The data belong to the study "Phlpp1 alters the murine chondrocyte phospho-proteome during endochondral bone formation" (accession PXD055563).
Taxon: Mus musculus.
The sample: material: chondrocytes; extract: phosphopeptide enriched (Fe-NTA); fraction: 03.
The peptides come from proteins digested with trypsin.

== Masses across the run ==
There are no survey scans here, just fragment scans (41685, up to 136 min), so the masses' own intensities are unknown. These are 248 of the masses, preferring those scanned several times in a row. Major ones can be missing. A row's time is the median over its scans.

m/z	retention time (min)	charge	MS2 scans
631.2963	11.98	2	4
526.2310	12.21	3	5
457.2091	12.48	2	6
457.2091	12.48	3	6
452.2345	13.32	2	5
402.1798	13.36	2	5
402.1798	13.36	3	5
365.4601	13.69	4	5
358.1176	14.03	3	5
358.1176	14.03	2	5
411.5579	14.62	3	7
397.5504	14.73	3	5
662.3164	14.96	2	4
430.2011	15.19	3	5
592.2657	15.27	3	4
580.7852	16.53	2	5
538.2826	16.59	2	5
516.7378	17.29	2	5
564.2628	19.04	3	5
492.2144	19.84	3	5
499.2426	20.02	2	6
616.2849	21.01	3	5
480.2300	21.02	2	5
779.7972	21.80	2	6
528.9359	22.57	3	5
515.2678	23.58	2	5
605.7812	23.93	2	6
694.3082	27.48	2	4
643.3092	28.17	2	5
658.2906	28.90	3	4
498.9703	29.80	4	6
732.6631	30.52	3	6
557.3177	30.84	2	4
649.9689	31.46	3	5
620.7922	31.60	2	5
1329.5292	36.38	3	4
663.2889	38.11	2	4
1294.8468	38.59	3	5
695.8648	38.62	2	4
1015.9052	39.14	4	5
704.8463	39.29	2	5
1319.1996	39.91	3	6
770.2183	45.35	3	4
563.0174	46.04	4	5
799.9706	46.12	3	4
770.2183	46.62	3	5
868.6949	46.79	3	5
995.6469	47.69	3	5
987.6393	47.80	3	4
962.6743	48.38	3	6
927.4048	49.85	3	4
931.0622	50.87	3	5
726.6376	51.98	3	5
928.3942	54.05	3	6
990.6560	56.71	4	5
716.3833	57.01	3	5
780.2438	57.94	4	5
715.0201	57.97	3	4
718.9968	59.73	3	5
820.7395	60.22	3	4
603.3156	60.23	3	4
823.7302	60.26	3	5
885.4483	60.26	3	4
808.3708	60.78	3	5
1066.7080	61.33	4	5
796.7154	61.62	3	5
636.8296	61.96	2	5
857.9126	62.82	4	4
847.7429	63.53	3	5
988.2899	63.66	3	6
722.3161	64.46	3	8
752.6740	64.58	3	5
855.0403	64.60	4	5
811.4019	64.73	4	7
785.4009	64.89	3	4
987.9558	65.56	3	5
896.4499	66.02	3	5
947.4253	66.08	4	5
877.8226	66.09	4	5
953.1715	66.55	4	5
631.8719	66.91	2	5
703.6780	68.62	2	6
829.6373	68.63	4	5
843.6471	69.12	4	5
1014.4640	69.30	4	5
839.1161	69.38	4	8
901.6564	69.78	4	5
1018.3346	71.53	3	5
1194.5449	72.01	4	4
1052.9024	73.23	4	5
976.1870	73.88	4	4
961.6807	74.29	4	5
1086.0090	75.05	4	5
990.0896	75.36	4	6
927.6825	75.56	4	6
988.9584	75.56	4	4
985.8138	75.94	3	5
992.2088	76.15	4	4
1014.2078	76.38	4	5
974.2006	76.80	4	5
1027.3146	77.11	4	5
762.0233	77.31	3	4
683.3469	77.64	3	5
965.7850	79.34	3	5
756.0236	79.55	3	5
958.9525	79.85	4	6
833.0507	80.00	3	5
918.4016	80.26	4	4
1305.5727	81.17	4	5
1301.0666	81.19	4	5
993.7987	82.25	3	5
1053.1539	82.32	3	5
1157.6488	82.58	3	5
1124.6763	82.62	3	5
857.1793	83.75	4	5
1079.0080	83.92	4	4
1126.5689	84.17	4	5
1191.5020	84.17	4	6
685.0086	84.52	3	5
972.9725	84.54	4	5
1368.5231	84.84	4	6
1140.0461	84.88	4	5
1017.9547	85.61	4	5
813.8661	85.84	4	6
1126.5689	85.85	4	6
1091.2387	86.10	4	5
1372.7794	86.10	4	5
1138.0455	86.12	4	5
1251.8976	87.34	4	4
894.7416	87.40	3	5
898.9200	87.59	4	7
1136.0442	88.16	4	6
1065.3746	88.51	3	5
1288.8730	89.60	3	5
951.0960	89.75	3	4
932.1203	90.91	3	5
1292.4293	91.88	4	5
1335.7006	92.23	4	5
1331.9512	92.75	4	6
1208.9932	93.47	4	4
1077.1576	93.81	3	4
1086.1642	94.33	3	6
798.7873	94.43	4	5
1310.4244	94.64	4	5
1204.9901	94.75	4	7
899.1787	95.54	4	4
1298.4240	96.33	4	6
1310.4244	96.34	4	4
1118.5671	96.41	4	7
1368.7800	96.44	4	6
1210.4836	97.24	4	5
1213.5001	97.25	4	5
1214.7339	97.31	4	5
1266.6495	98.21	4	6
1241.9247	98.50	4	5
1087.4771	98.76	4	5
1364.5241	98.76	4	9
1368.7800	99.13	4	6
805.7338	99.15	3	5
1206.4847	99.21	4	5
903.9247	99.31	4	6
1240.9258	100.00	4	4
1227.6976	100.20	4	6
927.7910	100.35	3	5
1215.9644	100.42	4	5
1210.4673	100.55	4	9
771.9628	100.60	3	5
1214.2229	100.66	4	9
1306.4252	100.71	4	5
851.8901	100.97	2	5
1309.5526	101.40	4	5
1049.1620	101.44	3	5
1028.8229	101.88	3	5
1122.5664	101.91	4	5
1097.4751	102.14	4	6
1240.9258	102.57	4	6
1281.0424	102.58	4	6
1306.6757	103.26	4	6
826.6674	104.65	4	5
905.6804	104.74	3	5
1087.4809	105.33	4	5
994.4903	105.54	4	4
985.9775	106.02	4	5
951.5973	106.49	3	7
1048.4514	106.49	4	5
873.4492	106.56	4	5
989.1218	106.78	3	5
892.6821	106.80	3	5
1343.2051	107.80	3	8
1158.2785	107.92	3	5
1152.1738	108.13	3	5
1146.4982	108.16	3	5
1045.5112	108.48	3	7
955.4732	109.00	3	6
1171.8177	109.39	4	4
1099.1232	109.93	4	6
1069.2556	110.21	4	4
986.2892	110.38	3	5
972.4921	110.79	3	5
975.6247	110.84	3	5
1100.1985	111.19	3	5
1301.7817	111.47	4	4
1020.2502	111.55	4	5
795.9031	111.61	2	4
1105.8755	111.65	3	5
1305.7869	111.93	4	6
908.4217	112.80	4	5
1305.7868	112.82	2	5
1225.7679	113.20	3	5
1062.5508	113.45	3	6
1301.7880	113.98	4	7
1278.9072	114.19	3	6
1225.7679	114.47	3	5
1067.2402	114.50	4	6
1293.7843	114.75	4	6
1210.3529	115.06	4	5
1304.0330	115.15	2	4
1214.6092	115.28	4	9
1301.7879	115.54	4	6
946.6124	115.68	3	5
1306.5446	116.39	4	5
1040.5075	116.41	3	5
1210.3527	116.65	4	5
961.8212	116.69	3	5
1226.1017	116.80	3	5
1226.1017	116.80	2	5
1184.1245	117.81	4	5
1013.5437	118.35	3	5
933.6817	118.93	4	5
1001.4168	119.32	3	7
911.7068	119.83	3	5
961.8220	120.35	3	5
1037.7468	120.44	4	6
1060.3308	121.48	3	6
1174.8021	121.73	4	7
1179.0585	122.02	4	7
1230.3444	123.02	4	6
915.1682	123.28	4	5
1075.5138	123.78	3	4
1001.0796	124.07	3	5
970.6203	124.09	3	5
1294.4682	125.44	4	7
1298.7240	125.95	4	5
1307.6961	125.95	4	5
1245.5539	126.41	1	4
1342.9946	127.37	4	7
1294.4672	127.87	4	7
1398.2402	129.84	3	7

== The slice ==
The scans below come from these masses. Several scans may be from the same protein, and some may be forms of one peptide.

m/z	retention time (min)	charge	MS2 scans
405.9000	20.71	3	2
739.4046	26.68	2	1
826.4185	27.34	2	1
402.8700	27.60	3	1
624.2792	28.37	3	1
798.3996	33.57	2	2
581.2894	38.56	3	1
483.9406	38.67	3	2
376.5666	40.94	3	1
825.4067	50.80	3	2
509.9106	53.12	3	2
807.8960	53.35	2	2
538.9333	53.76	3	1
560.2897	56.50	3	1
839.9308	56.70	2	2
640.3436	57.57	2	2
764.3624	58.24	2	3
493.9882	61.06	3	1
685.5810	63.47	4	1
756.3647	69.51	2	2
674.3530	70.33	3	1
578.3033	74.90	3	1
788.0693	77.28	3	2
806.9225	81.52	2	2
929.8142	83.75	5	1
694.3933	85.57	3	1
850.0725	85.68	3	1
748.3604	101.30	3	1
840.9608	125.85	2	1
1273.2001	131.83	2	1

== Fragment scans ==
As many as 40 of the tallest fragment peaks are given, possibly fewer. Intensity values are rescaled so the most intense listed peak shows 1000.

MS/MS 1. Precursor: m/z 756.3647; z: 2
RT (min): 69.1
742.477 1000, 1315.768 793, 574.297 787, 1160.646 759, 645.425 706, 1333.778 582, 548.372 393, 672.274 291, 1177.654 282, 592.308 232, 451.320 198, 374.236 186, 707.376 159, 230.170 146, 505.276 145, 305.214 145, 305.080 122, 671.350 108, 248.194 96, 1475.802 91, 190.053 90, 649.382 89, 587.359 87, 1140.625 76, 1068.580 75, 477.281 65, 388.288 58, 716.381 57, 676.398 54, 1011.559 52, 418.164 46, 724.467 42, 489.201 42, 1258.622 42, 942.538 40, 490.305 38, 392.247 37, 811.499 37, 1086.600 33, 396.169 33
Putative IDs:
  [+304.2071]-S[+79.9663]MS[+79.9663]PPPK[+304.2071], probability 99%
Interpreted peaks: whole tag (305.214); y1+ (451.320); b2-H3PO4+ (505.276); y2+ (548.372); y3+ (645.425); b3-H3PO4+ (672.274); prec-H3PO4++ (707.376); y4-H2O+ (724.467); y4+ (742.477); y5-H3PO4+ (811.499); y6-H3PO4+ (942.538)

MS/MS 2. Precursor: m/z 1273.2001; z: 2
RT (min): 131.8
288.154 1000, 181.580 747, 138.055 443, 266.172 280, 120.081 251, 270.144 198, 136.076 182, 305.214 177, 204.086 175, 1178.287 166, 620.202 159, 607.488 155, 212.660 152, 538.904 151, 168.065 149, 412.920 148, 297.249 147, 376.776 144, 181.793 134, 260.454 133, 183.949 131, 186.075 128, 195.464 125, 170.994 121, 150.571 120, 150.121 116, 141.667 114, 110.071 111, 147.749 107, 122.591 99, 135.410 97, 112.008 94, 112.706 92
Putative IDs:
  [+42.0106]-VQTQIQK[+304.2071]EPM[+15.9949]ISPDHK[+304.2071], probability 30%
Interpreted peaks: Imm-H (110.071); b2+ (270.144); whole tag (305.214)

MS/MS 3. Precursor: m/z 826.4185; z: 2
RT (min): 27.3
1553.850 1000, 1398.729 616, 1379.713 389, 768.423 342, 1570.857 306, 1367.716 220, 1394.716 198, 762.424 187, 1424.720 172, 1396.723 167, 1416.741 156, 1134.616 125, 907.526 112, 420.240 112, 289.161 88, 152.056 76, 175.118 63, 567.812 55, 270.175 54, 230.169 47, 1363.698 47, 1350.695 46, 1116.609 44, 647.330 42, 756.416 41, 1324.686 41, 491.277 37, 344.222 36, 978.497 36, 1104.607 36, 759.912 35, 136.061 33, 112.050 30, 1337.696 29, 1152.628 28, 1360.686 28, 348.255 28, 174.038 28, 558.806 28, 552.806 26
Putative IDs:
  [+304.2071]-DAS[+79.9663]SGK[+304.2071]ENR, probability 45%
  [+304.2071]-DASS[+79.9663]GK[+304.2071]ENR, probability 40%
Interpreted peaks, assuming the first: y1+ (175.118); y2+ (289.161); b1+ (420.240); b2+ (491.277); y8-H3PO4++ (567.812); b4-H3PO4+ (647.330); y5+ (907.526); y8-H3PO4+ (1134.616)

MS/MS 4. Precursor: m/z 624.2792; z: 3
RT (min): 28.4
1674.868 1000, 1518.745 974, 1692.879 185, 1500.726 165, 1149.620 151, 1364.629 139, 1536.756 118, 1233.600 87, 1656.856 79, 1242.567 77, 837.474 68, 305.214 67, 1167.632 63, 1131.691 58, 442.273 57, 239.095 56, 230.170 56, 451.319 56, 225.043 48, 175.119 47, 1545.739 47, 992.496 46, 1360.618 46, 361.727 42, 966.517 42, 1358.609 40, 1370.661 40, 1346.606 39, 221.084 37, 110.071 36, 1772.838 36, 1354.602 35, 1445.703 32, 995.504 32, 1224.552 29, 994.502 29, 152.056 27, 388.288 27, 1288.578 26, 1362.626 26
Putative IDs:
  [+304.2071]-HS[+79.9663]S[+79.9663]EEDRDK[+304.2071], probability 90%
Interpreted peaks: Imm-H (110.071); whole tag (305.214); y3++ (361.727); b1+ (442.273); y1+ (451.319); y4+ (837.474); y5+ (966.517)

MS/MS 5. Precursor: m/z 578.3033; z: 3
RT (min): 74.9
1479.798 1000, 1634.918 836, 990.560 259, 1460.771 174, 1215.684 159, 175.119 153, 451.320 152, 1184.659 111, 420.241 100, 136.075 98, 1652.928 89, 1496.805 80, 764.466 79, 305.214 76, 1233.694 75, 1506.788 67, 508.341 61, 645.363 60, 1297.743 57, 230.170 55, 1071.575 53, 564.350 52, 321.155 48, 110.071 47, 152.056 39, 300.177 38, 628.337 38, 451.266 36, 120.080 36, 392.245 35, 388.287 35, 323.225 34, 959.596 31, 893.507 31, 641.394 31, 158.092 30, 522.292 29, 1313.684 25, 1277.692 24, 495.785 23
Putative IDs:
  [+304.2071]-DS[+79.9663]RPESIIIYR, probability 99%
Interpreted peaks: Imm-Y (136.075); y1-NH3+ (158.092); y1+ (175.119); whole tag (305.214); y2-NH3+ (321.155); a1+ (392.245); b1+ (420.241); y3+ (451.266); y8++ (495.785); y4+ (564.350); b3-H3PO4+ (645.363); y6+ (764.466); y7+ (893.507); y8+ (990.560); b7-H3PO4+ (1071.575); b8-H3PO4+ (1184.659); y10-H3PO4+ (1215.684); b9-H3PO4+ (1297.743)

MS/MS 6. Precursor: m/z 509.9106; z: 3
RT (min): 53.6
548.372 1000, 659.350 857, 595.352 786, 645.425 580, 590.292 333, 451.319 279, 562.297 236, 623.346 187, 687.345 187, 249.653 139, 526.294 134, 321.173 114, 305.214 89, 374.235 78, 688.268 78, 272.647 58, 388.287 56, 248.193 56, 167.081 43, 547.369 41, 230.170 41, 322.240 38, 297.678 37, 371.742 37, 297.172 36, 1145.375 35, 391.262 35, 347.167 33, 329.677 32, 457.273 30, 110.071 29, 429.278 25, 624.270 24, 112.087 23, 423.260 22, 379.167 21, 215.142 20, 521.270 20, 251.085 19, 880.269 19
Compared with scan 1, the neutral mass is about 16.00 Da heavier. The peaks in common include scan 1's y1+, y2+ and y3+.
Putative IDs:
  [+304.2071]-S[+79.9663]M[+15.9949]S[+79.9663]PPPK[+304.2071], probability 99%
Interpreted peaks: whole tag (305.214); y4++ (371.742); y1+ (451.319); b2-H3PO4+ (521.270); y2+ (548.372); y3+ (645.425); b3-H3PO4+ (688.268)

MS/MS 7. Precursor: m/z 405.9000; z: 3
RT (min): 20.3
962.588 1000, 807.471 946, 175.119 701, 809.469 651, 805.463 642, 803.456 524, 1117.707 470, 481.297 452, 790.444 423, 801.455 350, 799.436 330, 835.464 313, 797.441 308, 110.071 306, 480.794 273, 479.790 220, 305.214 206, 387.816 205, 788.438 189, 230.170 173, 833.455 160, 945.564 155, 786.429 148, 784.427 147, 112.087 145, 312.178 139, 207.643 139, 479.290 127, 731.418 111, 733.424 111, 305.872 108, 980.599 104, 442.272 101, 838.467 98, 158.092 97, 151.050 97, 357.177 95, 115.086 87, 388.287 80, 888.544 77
Putative IDs: unidentified

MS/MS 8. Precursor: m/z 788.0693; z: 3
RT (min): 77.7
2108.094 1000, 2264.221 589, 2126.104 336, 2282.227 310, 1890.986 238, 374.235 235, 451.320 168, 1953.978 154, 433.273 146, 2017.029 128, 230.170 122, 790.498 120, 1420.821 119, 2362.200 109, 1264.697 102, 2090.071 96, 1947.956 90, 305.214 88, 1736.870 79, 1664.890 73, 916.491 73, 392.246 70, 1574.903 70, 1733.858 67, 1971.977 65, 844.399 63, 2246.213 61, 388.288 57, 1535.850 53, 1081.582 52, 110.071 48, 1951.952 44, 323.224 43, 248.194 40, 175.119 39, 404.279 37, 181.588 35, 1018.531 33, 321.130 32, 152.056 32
Putative IDs:
  [+304.2071]-S[+79.9663]PEEDQQAFRPLEK[+304.2071], probability 90%
Interpreted peaks: whole tag (305.214); y1+ (451.320); y4+ (790.498); b5-H3PO4+ (844.399); y9+ (1420.821); y10+ (1535.850); y11+ (1664.890); y13+ (1890.986); prec+ (2362.200)

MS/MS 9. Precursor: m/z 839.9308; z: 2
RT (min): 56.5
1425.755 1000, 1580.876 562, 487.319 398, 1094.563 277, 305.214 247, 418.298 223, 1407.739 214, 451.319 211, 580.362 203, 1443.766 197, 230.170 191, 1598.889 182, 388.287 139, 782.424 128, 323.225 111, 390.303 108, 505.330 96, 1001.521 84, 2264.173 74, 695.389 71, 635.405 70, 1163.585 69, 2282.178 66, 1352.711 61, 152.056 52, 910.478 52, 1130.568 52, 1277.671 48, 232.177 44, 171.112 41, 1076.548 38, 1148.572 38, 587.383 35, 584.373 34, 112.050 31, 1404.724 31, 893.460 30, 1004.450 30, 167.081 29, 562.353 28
Putative IDs:
  [+304.2071]-IS[+79.9663]PSQSDEK[+304.2071], probability 98%
Interpreted peaks: whole tag (305.214); a1+ (390.303); b1+ (418.298); y1+ (451.319); b2-H3PO4+ (487.319); y2-H2O+ (562.353); y2+ (580.362); b3-H3PO4+ (584.373); y3+ (695.389); y4+ (782.424); y5-NH3+ (893.460); y5+ (910.478); b7-H3PO4+ (1001.521); y7-H2O+ (1076.548); y7+ (1094.563); b8-H3PO4+ (1130.568); y8-H3PO4+ (1163.585)

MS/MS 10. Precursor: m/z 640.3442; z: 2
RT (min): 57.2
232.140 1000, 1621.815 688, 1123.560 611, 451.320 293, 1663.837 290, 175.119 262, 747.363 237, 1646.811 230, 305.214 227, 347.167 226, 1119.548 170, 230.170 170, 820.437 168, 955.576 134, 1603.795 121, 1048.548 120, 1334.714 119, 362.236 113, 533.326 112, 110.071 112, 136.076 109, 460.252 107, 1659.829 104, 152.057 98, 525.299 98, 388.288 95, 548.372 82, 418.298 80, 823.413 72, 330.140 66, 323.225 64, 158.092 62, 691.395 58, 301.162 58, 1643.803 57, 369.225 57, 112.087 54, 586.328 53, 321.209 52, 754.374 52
Putative IDs:
  [+304.2071]-LDGTEIN[+0.9840]GR, probability 99%
Interpreted peaks: Imm-R-NH3 (112.087); y1-NH3+ (158.092); y1+ (175.119); y2+ (232.140); whole tag (305.214); y3-NH3+ (330.140); y3+ (347.167); b1+ (418.298); y4+ (460.252); b2+ (533.326); b4+ (691.395); y7+ (747.363); b5+ (820.437); b7+ (1048.548)

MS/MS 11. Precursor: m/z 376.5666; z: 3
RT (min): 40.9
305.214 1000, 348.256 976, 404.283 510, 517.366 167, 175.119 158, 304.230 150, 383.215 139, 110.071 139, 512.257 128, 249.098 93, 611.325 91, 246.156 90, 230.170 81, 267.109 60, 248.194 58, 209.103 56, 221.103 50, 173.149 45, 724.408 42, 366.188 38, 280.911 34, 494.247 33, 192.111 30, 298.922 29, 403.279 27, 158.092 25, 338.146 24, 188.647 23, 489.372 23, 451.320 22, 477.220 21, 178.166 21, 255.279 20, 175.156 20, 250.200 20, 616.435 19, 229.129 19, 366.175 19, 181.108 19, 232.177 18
Putative IDs:
  [+304.2071]-VIVEHAR, probability 99%
Interpreted peaks: Imm-H (110.071); y1-NH3+ (158.092); y1+ (175.119); y3++ (192.111); y2-NH3+ (229.129); y2+ (246.156); whole tag (305.214); internal EHA (338.146); internal VEH (366.175); y3-NH3+ (366.188); y3+ (383.215); b1+ (404.283); a2+ (489.372); y4-H2O+ (494.247); y4+ (512.257); b2+ (517.366); y5+ (611.325); b3+ (616.435); y6+ (724.408)

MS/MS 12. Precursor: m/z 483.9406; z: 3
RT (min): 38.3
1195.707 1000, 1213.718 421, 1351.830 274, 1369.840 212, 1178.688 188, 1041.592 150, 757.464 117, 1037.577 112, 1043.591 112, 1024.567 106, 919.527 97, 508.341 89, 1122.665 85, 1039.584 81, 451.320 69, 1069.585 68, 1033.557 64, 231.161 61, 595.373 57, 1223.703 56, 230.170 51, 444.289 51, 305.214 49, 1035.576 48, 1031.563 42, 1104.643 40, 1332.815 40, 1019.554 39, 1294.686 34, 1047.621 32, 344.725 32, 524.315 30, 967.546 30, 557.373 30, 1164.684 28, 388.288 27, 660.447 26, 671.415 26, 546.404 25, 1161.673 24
Putative IDs:
  [+304.2071]-RINS[+79.9663]SGK[+304.2071], probability 90%
Interpreted peaks: b1++ (231.161); whole tag (305.214); b3++ (344.725); y1+ (451.320); y2+ (508.341); a2+ (546.404); b2-NH3+ (557.373); y3+ (595.373); a3+ (660.447); b3-NH3+ (671.415); b4-H3PO4+ (757.464)

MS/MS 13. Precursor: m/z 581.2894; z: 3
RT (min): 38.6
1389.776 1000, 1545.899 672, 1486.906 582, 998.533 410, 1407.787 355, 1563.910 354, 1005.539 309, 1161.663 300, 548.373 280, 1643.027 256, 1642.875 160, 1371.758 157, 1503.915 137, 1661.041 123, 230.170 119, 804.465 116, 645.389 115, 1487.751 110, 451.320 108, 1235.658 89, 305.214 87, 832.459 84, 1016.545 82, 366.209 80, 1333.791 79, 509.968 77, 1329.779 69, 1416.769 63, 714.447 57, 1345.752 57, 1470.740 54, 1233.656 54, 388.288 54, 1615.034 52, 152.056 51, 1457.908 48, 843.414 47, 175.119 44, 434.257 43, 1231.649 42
Putative IDs:
  [+304.2071]-S[+79.9663]NSRTPS[+79.9663]PK[+304.2071], probability 65%
  [+304.2071]-SNS[+79.9663]RTPS[+79.9663]PK[+304.2071], probability 20%
Interpreted peaks, assuming the first: whole tag (305.214); b4-H3PO4++ (366.209); y1+ (451.320); y2+ (548.373); y4-H3PO4+ (714.447); b5-H3PO4+ (832.459)

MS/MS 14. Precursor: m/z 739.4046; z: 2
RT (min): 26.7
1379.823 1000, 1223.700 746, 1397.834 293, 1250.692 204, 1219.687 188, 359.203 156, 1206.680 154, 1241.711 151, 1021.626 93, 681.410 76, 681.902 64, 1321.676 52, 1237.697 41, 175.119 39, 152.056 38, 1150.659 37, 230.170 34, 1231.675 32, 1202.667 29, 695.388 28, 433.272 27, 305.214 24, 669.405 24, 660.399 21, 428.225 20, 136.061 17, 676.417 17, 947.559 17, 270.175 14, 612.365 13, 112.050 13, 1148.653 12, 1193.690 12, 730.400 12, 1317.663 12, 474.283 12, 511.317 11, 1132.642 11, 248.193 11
Putative IDs:
  [+304.2071]-QSK[+304.2071]S[+79.9663]PSR, probability 70%
Interpreted peaks: y1+ (175.119); whole tag (305.214); y3+ (359.203); y4-H3PO4+ (428.225); b1+ (433.272); y6-H3PO4++ (474.283); b4-H3PO4++ (511.317); prec-H2O++ (730.400); y6-H3PO4+ (947.559); b4-H3PO4+ (1021.626)

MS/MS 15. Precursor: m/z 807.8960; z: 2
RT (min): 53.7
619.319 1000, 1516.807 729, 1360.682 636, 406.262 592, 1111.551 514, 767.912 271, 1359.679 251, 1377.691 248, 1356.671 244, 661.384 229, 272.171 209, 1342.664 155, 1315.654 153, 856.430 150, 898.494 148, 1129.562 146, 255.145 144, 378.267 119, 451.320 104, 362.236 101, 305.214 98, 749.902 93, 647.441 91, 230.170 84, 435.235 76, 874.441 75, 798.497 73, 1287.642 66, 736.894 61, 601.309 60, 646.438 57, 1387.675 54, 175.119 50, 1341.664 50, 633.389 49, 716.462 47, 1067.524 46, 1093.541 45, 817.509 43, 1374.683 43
Putative IDs:
  [+304.2071]-TPGTPGT[+79.9663]PSYPR, probability 95%
Interpreted peaks: y1+ (175.119); y2-NH3+ (255.145); y2+ (272.171); whole tag (305.214); a1+ (378.267); b1+ (406.262); y3+ (435.235); y5-H2O+ (601.309); y5+ (619.319); a4+ (633.389); b4+ (661.384); y8-H3PO4+ (856.430); b7-H3PO4+ (898.494); y11-H3PO4+ (1111.551)

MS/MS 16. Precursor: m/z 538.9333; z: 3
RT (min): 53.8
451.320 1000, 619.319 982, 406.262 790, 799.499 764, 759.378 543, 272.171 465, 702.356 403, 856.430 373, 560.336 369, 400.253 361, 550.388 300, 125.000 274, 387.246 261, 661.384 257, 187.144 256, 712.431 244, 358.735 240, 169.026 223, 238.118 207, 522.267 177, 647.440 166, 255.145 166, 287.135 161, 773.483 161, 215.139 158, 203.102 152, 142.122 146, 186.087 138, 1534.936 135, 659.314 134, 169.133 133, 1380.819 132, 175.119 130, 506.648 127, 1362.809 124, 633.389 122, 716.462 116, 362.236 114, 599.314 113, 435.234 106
The same neutral mass as scan 15, at another charge and at about the same time. Shared peaks include that scan's b1+, b4+, y1+, y2+, y3+ and y5+.
Putative IDs:
  [+304.2071]-TPGTPGT[+79.9663]PSYPR, probability 99%
Interpreted peaks: y1+ (175.119); y2-NH3+ (255.145); y2+ (272.171); b1+ (406.262); y3+ (435.234); y4+ (522.267); b3+ (560.336); y5+ (619.319); a4+ (633.389); b4+ (661.384); y6-H3PO4+ (702.356); y7-H3PO4+ (759.378); y8-H3PO4+ (856.430)

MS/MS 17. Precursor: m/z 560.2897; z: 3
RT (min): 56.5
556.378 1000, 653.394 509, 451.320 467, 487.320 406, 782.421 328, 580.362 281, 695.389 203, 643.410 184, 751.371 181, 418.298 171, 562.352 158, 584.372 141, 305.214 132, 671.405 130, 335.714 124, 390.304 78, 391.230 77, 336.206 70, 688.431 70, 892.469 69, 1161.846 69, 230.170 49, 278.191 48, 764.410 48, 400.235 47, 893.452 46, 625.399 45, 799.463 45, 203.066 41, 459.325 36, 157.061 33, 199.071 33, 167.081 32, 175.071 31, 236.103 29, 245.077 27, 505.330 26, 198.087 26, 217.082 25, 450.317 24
Same neutral mass as scan 9, in a different charge state and at about the same time. Recurring here: that scan's b1+, y1+, y2+, y3+ and y4+.
Putative IDs:
  [+304.2071]-IS[+79.9663]PSQSDEK[+304.2071], probability 95%
Interpreted peaks: internal SD-CO (175.071); internal SD (203.066); internal DE-CO (217.082); internal DE (245.077); whole tag (305.214); a1+ (390.304); b1+ (418.298); y1+ (451.320); b2-H3PO4+ (487.320); y2-H2O+ (562.352); y2+ (580.362); b3-H3PO4+ (584.372); b4-H3PO4+ (671.405); y3+ (695.389); b4-H2O+ (751.371); y4-H2O+ (764.410); y4+ (782.421); b5-H3PO4+ (799.463); y5-H2O+ (892.469); y5-NH3+ (893.452)

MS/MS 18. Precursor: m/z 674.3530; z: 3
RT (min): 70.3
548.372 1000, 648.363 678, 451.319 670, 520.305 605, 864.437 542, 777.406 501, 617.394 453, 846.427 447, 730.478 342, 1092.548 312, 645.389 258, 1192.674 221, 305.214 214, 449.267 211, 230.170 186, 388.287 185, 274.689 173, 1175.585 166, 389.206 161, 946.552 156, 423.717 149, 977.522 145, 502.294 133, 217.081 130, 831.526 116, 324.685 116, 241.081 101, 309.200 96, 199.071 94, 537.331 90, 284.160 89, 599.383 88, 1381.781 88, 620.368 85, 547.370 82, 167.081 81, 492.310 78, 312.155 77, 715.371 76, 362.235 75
Putative IDs:
  [+304.2071]-GSAQESLDTIS[+79.9663]PK[+304.2071], probability 99%
Interpreted peaks: internal ES-H2O (199.071); internal ES (217.081); y2++ (274.689); whole tag (305.214); y3-H3PO4++ (309.200); b1+ (362.235); b2+ (449.267); y1+ (451.319); a3+ (492.310); b3-H2O+ (502.294); b3+ (520.305); y2+ (548.372); y3-H3PO4+ (617.394); a4+ (620.368); b4+ (648.363); y3+ (715.371); y4-H3PO4+ (730.478); b5+ (777.406); y5-H3PO4+ (831.526); b6-H2O+ (846.427); b6+ (864.437); y6-H3PO4+ (946.552); b7+ (977.522); b8+ (1092.548); b9-H2O+ (1175.585)

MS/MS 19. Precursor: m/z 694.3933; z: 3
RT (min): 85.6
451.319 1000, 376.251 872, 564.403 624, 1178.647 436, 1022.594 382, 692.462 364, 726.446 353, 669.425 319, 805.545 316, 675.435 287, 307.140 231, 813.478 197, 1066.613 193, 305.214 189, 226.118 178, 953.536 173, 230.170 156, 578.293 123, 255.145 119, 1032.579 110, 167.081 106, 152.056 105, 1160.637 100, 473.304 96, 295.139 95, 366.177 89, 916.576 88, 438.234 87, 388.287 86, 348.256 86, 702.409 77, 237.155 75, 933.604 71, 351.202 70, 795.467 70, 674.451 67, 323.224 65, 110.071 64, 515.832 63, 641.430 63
Putative IDs:
  [+304.2071]-APPVGSAS[+79.9663]PQLQIK[+304.2071], probability 99%
Interpreted peaks: internal PQ (226.118); whole tag (305.214); a1+ (348.256); internal PPVG (351.202); b1+ (376.251); internal PPVGS (438.234); y1+ (451.319); b2+ (473.304); y6++ (515.832); y2+ (564.403); a4+ (641.430); b4+ (669.425); y3-H2O+ (674.451); y3-NH3+ (675.435); y3+ (692.462); b5+ (726.446); b6-H2O+ (795.467); y4+ (805.545); b6+ (813.478); y5-NH3+ (916.576); y5+ (933.604); b8-H3PO4+ (953.536); b10-H3PO4+ (1178.647)

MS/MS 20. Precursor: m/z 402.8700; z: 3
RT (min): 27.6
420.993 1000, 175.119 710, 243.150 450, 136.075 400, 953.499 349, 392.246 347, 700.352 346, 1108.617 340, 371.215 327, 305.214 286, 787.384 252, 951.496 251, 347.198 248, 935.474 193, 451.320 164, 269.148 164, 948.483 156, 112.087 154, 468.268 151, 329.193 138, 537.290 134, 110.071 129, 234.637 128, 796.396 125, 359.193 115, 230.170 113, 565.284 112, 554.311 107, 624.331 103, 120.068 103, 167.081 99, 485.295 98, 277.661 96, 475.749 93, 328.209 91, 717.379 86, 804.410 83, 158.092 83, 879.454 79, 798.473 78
Putative IDs:
  [+304.2071]-SYS[+79.9663]PGRR, probability 95%
Interpreted peaks: Imm-R-NH3 (112.087); Imm-Y (136.075); y1-NH3+ (158.092); y1+ (175.119); y4-NH3++ (234.637); y4++ (243.150); y5-H3PO4++ (277.661); whole tag (305.214); y6-H3PO4++ (359.193); y3-NH3+ (371.215); b1+ (392.246); y4-NH3+ (468.268); y4+ (485.295); b2-H2O+ (537.290); y5-H3PO4+ (554.311); b3-H3PO4+ (624.331); y6-H3PO4+ (717.379)

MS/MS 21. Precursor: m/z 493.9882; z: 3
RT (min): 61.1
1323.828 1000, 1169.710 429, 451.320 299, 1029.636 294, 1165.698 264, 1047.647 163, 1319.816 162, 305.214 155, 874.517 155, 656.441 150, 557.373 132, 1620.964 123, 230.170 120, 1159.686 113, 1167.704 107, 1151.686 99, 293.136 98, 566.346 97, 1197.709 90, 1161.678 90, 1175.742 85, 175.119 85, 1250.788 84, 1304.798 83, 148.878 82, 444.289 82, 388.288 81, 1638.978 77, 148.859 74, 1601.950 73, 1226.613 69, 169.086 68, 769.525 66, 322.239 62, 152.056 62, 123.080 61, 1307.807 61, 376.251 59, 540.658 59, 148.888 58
Putative IDs:
  [+304.2071]-RLVIQDK[+304.2071], probability 90%
Interpreted peaks: whole tag (305.214); y1+ (451.320); b2-NH3+ (557.373); y2+ (566.346); b3-NH3+ (656.441); b4-NH3+ (769.525); b6+ (1029.636)

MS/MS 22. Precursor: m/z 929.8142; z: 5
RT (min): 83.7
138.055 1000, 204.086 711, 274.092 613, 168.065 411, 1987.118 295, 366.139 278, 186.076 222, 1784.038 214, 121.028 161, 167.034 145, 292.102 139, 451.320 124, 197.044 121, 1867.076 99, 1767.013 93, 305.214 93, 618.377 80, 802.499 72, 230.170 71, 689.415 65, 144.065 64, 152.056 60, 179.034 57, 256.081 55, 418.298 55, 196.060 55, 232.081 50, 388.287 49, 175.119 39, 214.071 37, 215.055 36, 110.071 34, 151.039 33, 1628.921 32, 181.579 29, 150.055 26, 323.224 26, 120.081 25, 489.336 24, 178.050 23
Putative IDs:
  [+304.2071]-LAEALTTSQN[+2861.0001]K[+304.2071], probability 90%
Interpreted peaks: HexNAc fragment oxonium (138.055); HexNAc fragment oxonium (144.065); HexNAc-2H2O oxonium (168.065); HexNAc-H2O oxonium (186.076); HexNAc oxonium (204.086); NeuAc-H2O oxonium (274.092); NeuAc oxonium (292.102); whole tag (305.214); HexHexNAc oxonium (366.139); b1+ (418.298); y1+ (451.320); b2+ (489.336); b3+ (618.377); b4+ (689.415); b5+ (802.499); Y0+ (1784.038); Y1+ (1987.118)

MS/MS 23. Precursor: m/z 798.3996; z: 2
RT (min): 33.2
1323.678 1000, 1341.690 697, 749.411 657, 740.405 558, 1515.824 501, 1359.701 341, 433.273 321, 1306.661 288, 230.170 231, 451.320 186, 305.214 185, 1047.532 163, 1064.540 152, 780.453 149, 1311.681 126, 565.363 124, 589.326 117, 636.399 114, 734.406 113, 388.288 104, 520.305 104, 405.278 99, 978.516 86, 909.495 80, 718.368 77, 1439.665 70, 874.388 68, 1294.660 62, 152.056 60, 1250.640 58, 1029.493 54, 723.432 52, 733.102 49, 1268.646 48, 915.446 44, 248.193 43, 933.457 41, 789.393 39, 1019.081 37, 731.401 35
Putative IDs:
  [+304.2071]-QSS[+79.9663]EGSANK[+304.2071], probability 98%
Interpreted peaks: whole tag (305.214); a1+ (405.278); b1+ (433.273); y1+ (451.320); b2+ (520.305); y2+ (565.363); b3-H3PO4+ (589.326); y3+ (636.399); b4-H3PO4+ (718.368); y4+ (723.432); prec-H3PO4++ (749.411); y5+ (780.453); prec-H2O++ (789.393); y6+ (909.495); b7-H3PO4+ (933.457); y7-H3PO4+ (978.516)

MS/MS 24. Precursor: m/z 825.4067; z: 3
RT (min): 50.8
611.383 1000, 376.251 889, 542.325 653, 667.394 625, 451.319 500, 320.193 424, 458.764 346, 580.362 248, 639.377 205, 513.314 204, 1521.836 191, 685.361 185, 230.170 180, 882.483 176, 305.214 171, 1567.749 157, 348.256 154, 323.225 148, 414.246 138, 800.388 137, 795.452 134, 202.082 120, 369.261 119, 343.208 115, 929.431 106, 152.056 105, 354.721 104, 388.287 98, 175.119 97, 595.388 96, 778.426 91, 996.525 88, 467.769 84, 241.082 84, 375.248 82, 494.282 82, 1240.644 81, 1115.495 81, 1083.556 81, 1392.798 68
Putative IDs:
  [+304.2071]-APS[+79.9663]PPPTASNSSNSQSEK[+304.2071], probability 99%
Interpreted peaks: internal SN (202.082); whole tag (305.214); a1+ (348.256); b1+ (376.251); y1+ (451.319); b3-H3PO4+ (542.325); y2+ (580.362); b4-H3PO4+ (639.377); y3+ (667.394); y4-NH3+ (778.426); y4+ (795.452); y5+ (882.483); y6+ (996.525); y7+ (1083.556)

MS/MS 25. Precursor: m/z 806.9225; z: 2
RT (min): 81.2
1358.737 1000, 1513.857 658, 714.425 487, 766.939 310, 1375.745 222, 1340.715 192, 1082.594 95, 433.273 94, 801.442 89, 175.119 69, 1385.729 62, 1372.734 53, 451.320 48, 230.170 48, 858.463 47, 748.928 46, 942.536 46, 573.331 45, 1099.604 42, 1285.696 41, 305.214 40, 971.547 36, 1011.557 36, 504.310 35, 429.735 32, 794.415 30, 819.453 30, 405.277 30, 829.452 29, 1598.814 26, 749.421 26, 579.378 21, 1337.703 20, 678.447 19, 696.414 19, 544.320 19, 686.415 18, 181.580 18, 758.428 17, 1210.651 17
Putative IDs:
  [+304.2071]-QAS[+79.9663]LDGLQQLR, probability 99%
Interpreted peaks: y1+ (175.119); whole tag (305.214); a1+ (405.277); b1+ (433.273); b2+ (504.310); y4+ (544.320); b3-H3PO4+ (573.331); b4-H3PO4+ (686.415); y6+ (714.425); b5-H3PO4+ (801.442); y7+ (829.452); b6-H3PO4+ (858.463); y8+ (942.536); b7-H3PO4+ (971.547); y9-H3PO4+ (1011.557); y10-H3PO4+ (1082.594); b8-H3PO4+ (1099.604)

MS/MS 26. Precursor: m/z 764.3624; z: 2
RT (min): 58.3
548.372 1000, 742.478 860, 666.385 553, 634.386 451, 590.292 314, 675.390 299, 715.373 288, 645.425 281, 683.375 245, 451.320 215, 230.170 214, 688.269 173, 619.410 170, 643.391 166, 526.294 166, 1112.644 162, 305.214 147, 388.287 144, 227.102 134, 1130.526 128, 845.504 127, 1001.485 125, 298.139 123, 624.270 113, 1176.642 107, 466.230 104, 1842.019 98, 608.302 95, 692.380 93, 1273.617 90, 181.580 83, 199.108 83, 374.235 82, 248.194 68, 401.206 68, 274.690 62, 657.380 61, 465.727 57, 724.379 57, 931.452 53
The same neutral mass as scan 6, at another charge, but 5 min later. Recurring here: that scan's y1+, y2+ and y3+.
Putative IDs:
  [+304.2071]-S[+79.9663]M[+15.9949]S[+79.9663]PPPK[+304.2071], probability 99%
Interpreted peaks: whole tag (305.214); y1+ (451.320); y2+ (548.372); y3+ (645.425); b3-H3PO4+ (688.269); prec-H3PO4++ (715.373); y4+ (742.478)

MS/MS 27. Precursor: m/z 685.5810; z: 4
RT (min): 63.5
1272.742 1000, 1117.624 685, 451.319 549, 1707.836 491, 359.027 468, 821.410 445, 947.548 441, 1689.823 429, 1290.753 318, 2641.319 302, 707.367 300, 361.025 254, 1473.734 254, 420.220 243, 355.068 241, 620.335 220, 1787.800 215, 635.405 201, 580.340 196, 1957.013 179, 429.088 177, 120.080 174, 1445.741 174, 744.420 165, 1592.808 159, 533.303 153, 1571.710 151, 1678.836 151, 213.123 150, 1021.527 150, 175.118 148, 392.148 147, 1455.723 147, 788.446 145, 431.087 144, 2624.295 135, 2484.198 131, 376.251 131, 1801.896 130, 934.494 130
Putative IDs:
  [+304.2071]-RGVS[+79.9663]GDREENSFSLNSSISSAR, probability 60%
  [+304.2071]-RGVSGDREENS[+79.9663]FSLNSSISSAR, probability 30%
Interpreted peaks, assuming the first: Imm-F (120.080); y1+ (175.118); y4+ (420.220); y5+ (533.303); y6+ (620.335); y7+ (707.367); y8+ (821.410); y9+ (934.494); y10+ (1021.527); b11-H3PO4+ (1473.734); b11+ (1571.710); b13-H3PO4+ (1707.836); b13-H2O+ (1787.800)

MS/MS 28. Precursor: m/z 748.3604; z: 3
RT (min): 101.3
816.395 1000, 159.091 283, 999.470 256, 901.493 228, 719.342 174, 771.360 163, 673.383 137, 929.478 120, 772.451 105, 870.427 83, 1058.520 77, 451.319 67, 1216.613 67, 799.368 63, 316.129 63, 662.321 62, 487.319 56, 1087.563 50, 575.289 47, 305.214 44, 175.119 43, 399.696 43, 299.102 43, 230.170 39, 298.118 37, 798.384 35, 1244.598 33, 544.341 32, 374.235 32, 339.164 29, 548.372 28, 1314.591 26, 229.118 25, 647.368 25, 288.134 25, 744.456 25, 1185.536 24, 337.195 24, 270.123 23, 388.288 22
Putative IDs:
  [+304.2071]-S[+79.9663]LGEVEWELPGSGSQQR, probability 99%
Interpreted peaks: Imm-W (159.091); y1+ (175.119); internal EV (229.118); internal EW-CO (288.134); internal EW-H2O (298.118); whole tag (305.214); internal EW (316.129); y8-H2O++ (399.696); b2-H3PO4+ (487.319); b3-H3PO4+ (544.341); y5+ (575.289); y6+ (662.321); b4-H3PO4+ (673.383); y7+ (719.342); b4+ (771.360); b5-H3PO4+ (772.451); y8-H2O+ (798.384); y8-NH3+ (799.368); y8+ (816.395); b5+ (870.427); b6-H3PO4+ (901.493); y9+ (929.478); b6+ (999.470); y10+ (1058.520); b7-H3PO4+ (1087.563); b8-H3PO4+ (1216.613); y11+ (1244.598); b8+ (1314.591)

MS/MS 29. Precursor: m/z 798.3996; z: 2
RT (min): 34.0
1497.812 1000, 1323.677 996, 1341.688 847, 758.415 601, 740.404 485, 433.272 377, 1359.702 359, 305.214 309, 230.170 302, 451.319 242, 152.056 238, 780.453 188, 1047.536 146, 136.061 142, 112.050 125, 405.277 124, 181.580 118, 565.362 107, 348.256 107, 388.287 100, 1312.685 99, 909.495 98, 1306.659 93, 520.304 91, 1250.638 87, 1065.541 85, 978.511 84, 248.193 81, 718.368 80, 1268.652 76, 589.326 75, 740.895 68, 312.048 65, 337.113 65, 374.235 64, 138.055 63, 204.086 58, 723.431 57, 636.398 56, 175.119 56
The same precursor as scan 23. Shared peaks include that scan's b1+, b2+, y1+, y2+, y3+, y4+, y5+ and y6+.
Putative IDs:
  [+304.2071]-QSS[+79.9663]EGSANK[+304.2071], probability 98%
Interpreted peaks: whole tag (305.214); a1+ (405.277); b1+ (433.272); y1+ (451.319); b2+ (520.304); y2+ (565.362); b3-H3PO4+ (589.326); y3+ (636.398); b4-H3PO4+ (718.368); y4+ (723.431); y5+ (780.453); y6+ (909.495); y7-H3PO4+ (978.511); y8-H3PO4+ (1065.541)

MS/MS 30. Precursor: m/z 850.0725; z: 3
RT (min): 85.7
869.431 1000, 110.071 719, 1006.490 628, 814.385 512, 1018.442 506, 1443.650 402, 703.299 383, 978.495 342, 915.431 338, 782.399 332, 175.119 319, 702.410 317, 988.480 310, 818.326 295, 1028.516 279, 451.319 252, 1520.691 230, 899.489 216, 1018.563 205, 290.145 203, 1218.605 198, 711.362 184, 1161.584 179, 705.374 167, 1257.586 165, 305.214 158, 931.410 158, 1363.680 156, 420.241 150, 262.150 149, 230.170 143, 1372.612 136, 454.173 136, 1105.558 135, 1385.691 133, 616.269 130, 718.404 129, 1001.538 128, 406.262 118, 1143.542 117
Putative IDs:
  [+304.2071]-DFGSASHVADNDITPY[+79.9663]LVSR, probability 99%
Interpreted peaks: Imm-H (110.071); y1+ (175.119); y2+ (262.150); whole tag (305.214); b1+ (420.241); internal PY[+79.9663]L (454.173); b4+ (711.362); b5+ (782.399); y6+ (814.385); b6+ (869.431); y7+ (915.431); a7+ (978.495); b7-H2O+ (988.480); b7+ (1006.490); y8+ (1028.516); b8+ (1105.558); y9+ (1143.542); y10+ (1257.586); y11+ (1372.612); y12+ (1443.650); b12+ (1520.691)

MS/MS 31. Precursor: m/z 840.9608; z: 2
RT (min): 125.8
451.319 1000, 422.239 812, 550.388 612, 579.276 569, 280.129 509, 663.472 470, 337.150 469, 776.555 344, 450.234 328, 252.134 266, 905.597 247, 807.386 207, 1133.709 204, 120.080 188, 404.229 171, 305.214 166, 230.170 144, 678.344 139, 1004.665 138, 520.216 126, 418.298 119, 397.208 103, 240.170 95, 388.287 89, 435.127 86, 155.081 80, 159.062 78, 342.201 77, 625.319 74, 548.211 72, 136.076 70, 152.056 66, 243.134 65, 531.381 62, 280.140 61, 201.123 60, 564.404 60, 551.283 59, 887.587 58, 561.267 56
Putative IDs:
  [+42.0106]-AS[+79.9663]PGIEVELLVK[+304.2071], probability 99%
Interpreted peaks: internal PG (155.081); internal IE (243.134); b3-H3PO4+ (280.129); whole tag (305.214); b4-H3PO4+ (337.150); internal IEV (342.201); internal PGIE (397.208); b4+ (435.127); b5-H3PO4+ (450.234); y1+ (451.319); a5+ (520.216); b5+ (548.211); y2+ (550.388); b6-H3PO4+ (579.276); internal PGIEVE (625.319); y3+ (663.472); b7-H3PO4+ (678.344); y4+ (776.555); b8-H3PO4+ (807.386); y5-H2O+ (887.587); y5+ (905.597); y6+ (1004.665); y7+ (1133.709)

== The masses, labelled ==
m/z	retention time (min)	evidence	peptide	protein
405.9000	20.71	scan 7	unassigned	-
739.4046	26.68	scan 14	[+304.2071]-QSK[+304.2071]S[+79.9663]PSR (uncertain)	Prp4k, if the peptide is right
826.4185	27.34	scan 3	[+304.2071]-DAS[+79.9663]SGK[+304.2071]ENR (site uncertain)	Prp4k
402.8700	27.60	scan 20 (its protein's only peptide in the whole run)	[+304.2071]-SYS[+79.9663]PGRR	Cherp (rests on one peptide)
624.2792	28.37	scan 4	[+304.2071]-HS[+79.9663]S[+79.9663]EEDRDK[+304.2071]	Prp4k
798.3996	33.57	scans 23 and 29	[+304.2071]-QSS[+79.9663]EGSANK[+304.2071]	Errfi1
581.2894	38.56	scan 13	[+304.2071]-S[+79.9663]NSRTPS[+79.9663]PK[+304.2071] (site uncertain)	Errfi1
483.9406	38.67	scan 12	[+304.2071]-RINS[+79.9663]SGK[+304.2071]	Mier1
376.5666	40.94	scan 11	[+304.2071]-VIVEHAR	Srsf6 (or a close relative)
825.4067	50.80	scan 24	[+304.2071]-APS[+79.9663]PPPTASNSSNSQSEK[+304.2071]	Mier1
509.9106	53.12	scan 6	[+304.2071]-S[+79.9663]M[+15.9949]S[+79.9663]PPPK[+304.2071]	Srsf6
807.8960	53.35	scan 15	[+304.2071]-TPGTPGT[+79.9663]PSYPR	Map2
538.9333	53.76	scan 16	[+304.2071]-TPGTPGT[+79.9663]PSYPR	Map2
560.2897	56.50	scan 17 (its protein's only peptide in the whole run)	[+304.2071]-IS[+79.9663]PSQSDEK[+304.2071]	Znf521 (rests on one peptide)
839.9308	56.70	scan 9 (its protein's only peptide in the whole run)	[+304.2071]-IS[+79.9663]PSQSDEK[+304.2071]	Znf521 (rests on one peptide)
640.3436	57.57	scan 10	[+304.2071]-LDGTEIN[+0.9840]GR	Srsf6
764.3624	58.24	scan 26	[+304.2071]-S[+79.9663]M[+15.9949]S[+79.9663]PPPK[+304.2071]	Srsf6
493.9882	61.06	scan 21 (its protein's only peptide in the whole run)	[+304.2071]-RLVIQDK[+304.2071]	Rpl5 (rests on one peptide)
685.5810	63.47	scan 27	[+304.2071]-RGVS[+79.9663]GDREENSFSLNSSISSAR (site uncertain)	Map2
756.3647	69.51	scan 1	[+304.2071]-S[+79.9663]MS[+79.9663]PPPK[+304.2071]	Srsf6
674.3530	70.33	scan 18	[+304.2071]-GSAQESLDTIS[+79.9663]PK[+304.2071]	Map2
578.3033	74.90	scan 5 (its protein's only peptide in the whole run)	[+304.2071]-DS[+79.9663]RPESIIIYR	Tmem169 (rests on one peptide)
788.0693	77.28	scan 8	[+304.2071]-S[+79.9663]PEEDQQAFRPLEK[+304.2071]	Nes
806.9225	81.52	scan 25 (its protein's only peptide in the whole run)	[+304.2071]-QAS[+79.9663]LDGLQQLR	Tbc1d25 (rests on one peptide)
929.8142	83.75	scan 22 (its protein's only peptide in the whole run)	[+304.2071]-LAEALTTSQN[+2861.0001]K[+304.2071]	ITIH4 of Bos taurus, a contaminant (rests on one peptide)
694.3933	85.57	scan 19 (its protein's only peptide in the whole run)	[+304.2071]-APPVGSAS[+79.9663]PQLQIK[+304.2071]	Micall1 (rests on one peptide)
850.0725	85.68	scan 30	[+304.2071]-DFGSASHVADNDITPY[+79.9663]LVSR	Prp4k
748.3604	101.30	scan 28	[+304.2071]-S[+79.9663]LGEVEWELPGSGSQQR	Nes
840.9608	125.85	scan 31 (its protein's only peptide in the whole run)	[+42.0106]-AS[+79.9663]PGIEVELLVK[+304.2071]	Urgcp (rests on one peptide)
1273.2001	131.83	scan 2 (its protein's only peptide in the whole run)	[+42.0106]-VQTQIQK[+304.2071]EPM[+15.9949]ISPDHK[+304.2071] (only a guess)	Esp37, if the peptide is right (rests on one peptide)

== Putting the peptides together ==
- Scans 1, 6, 10, 11 and 26: 3 peptides of Serine/arginine-rich splicing factor 6 (Srsf6, Q3TWW8). These scans cover residues 65-71, 166-174 and 314-320 of its 339 residues. 1 of the peptides could also come from a close relative.
- Scans 3, 4 and 30: 3 peptides of Serine/threonine-protein kinase PRP4 homolog (Prp4k, Q61136). These scans cover residues 60-68, 332-340 and 834-853 of its 1007 residues. Scan 14 may belong here too.
- Scans 8 and 28: 2 peptides of Nestin (Nes, Q6P5H2). These scans cover residues 688-701 and 1216-1232 of its 1864 residues.
- Scans 12 and 24: 2 peptides of Mesoderm induction early response protein 1 (Mier1, Q5UAK0). These scans cover residues 374-391 and 479-485 of its 511 residues.
- Scans 13, 23 and 29: 2 peptides of ERBB receptor feedback inhibitor 1 (Errfi1, Q99JZ7). These scans cover residues 327-335 and 366-374 of its 461 residues.
- Scans 15, 16, 18 and 27: 3 peptides of Microtubule-associated protein 2 (Map2, P20357). These scans cover residues 598-610, 1557-1578 and 1617-1628 of its 1828 residues.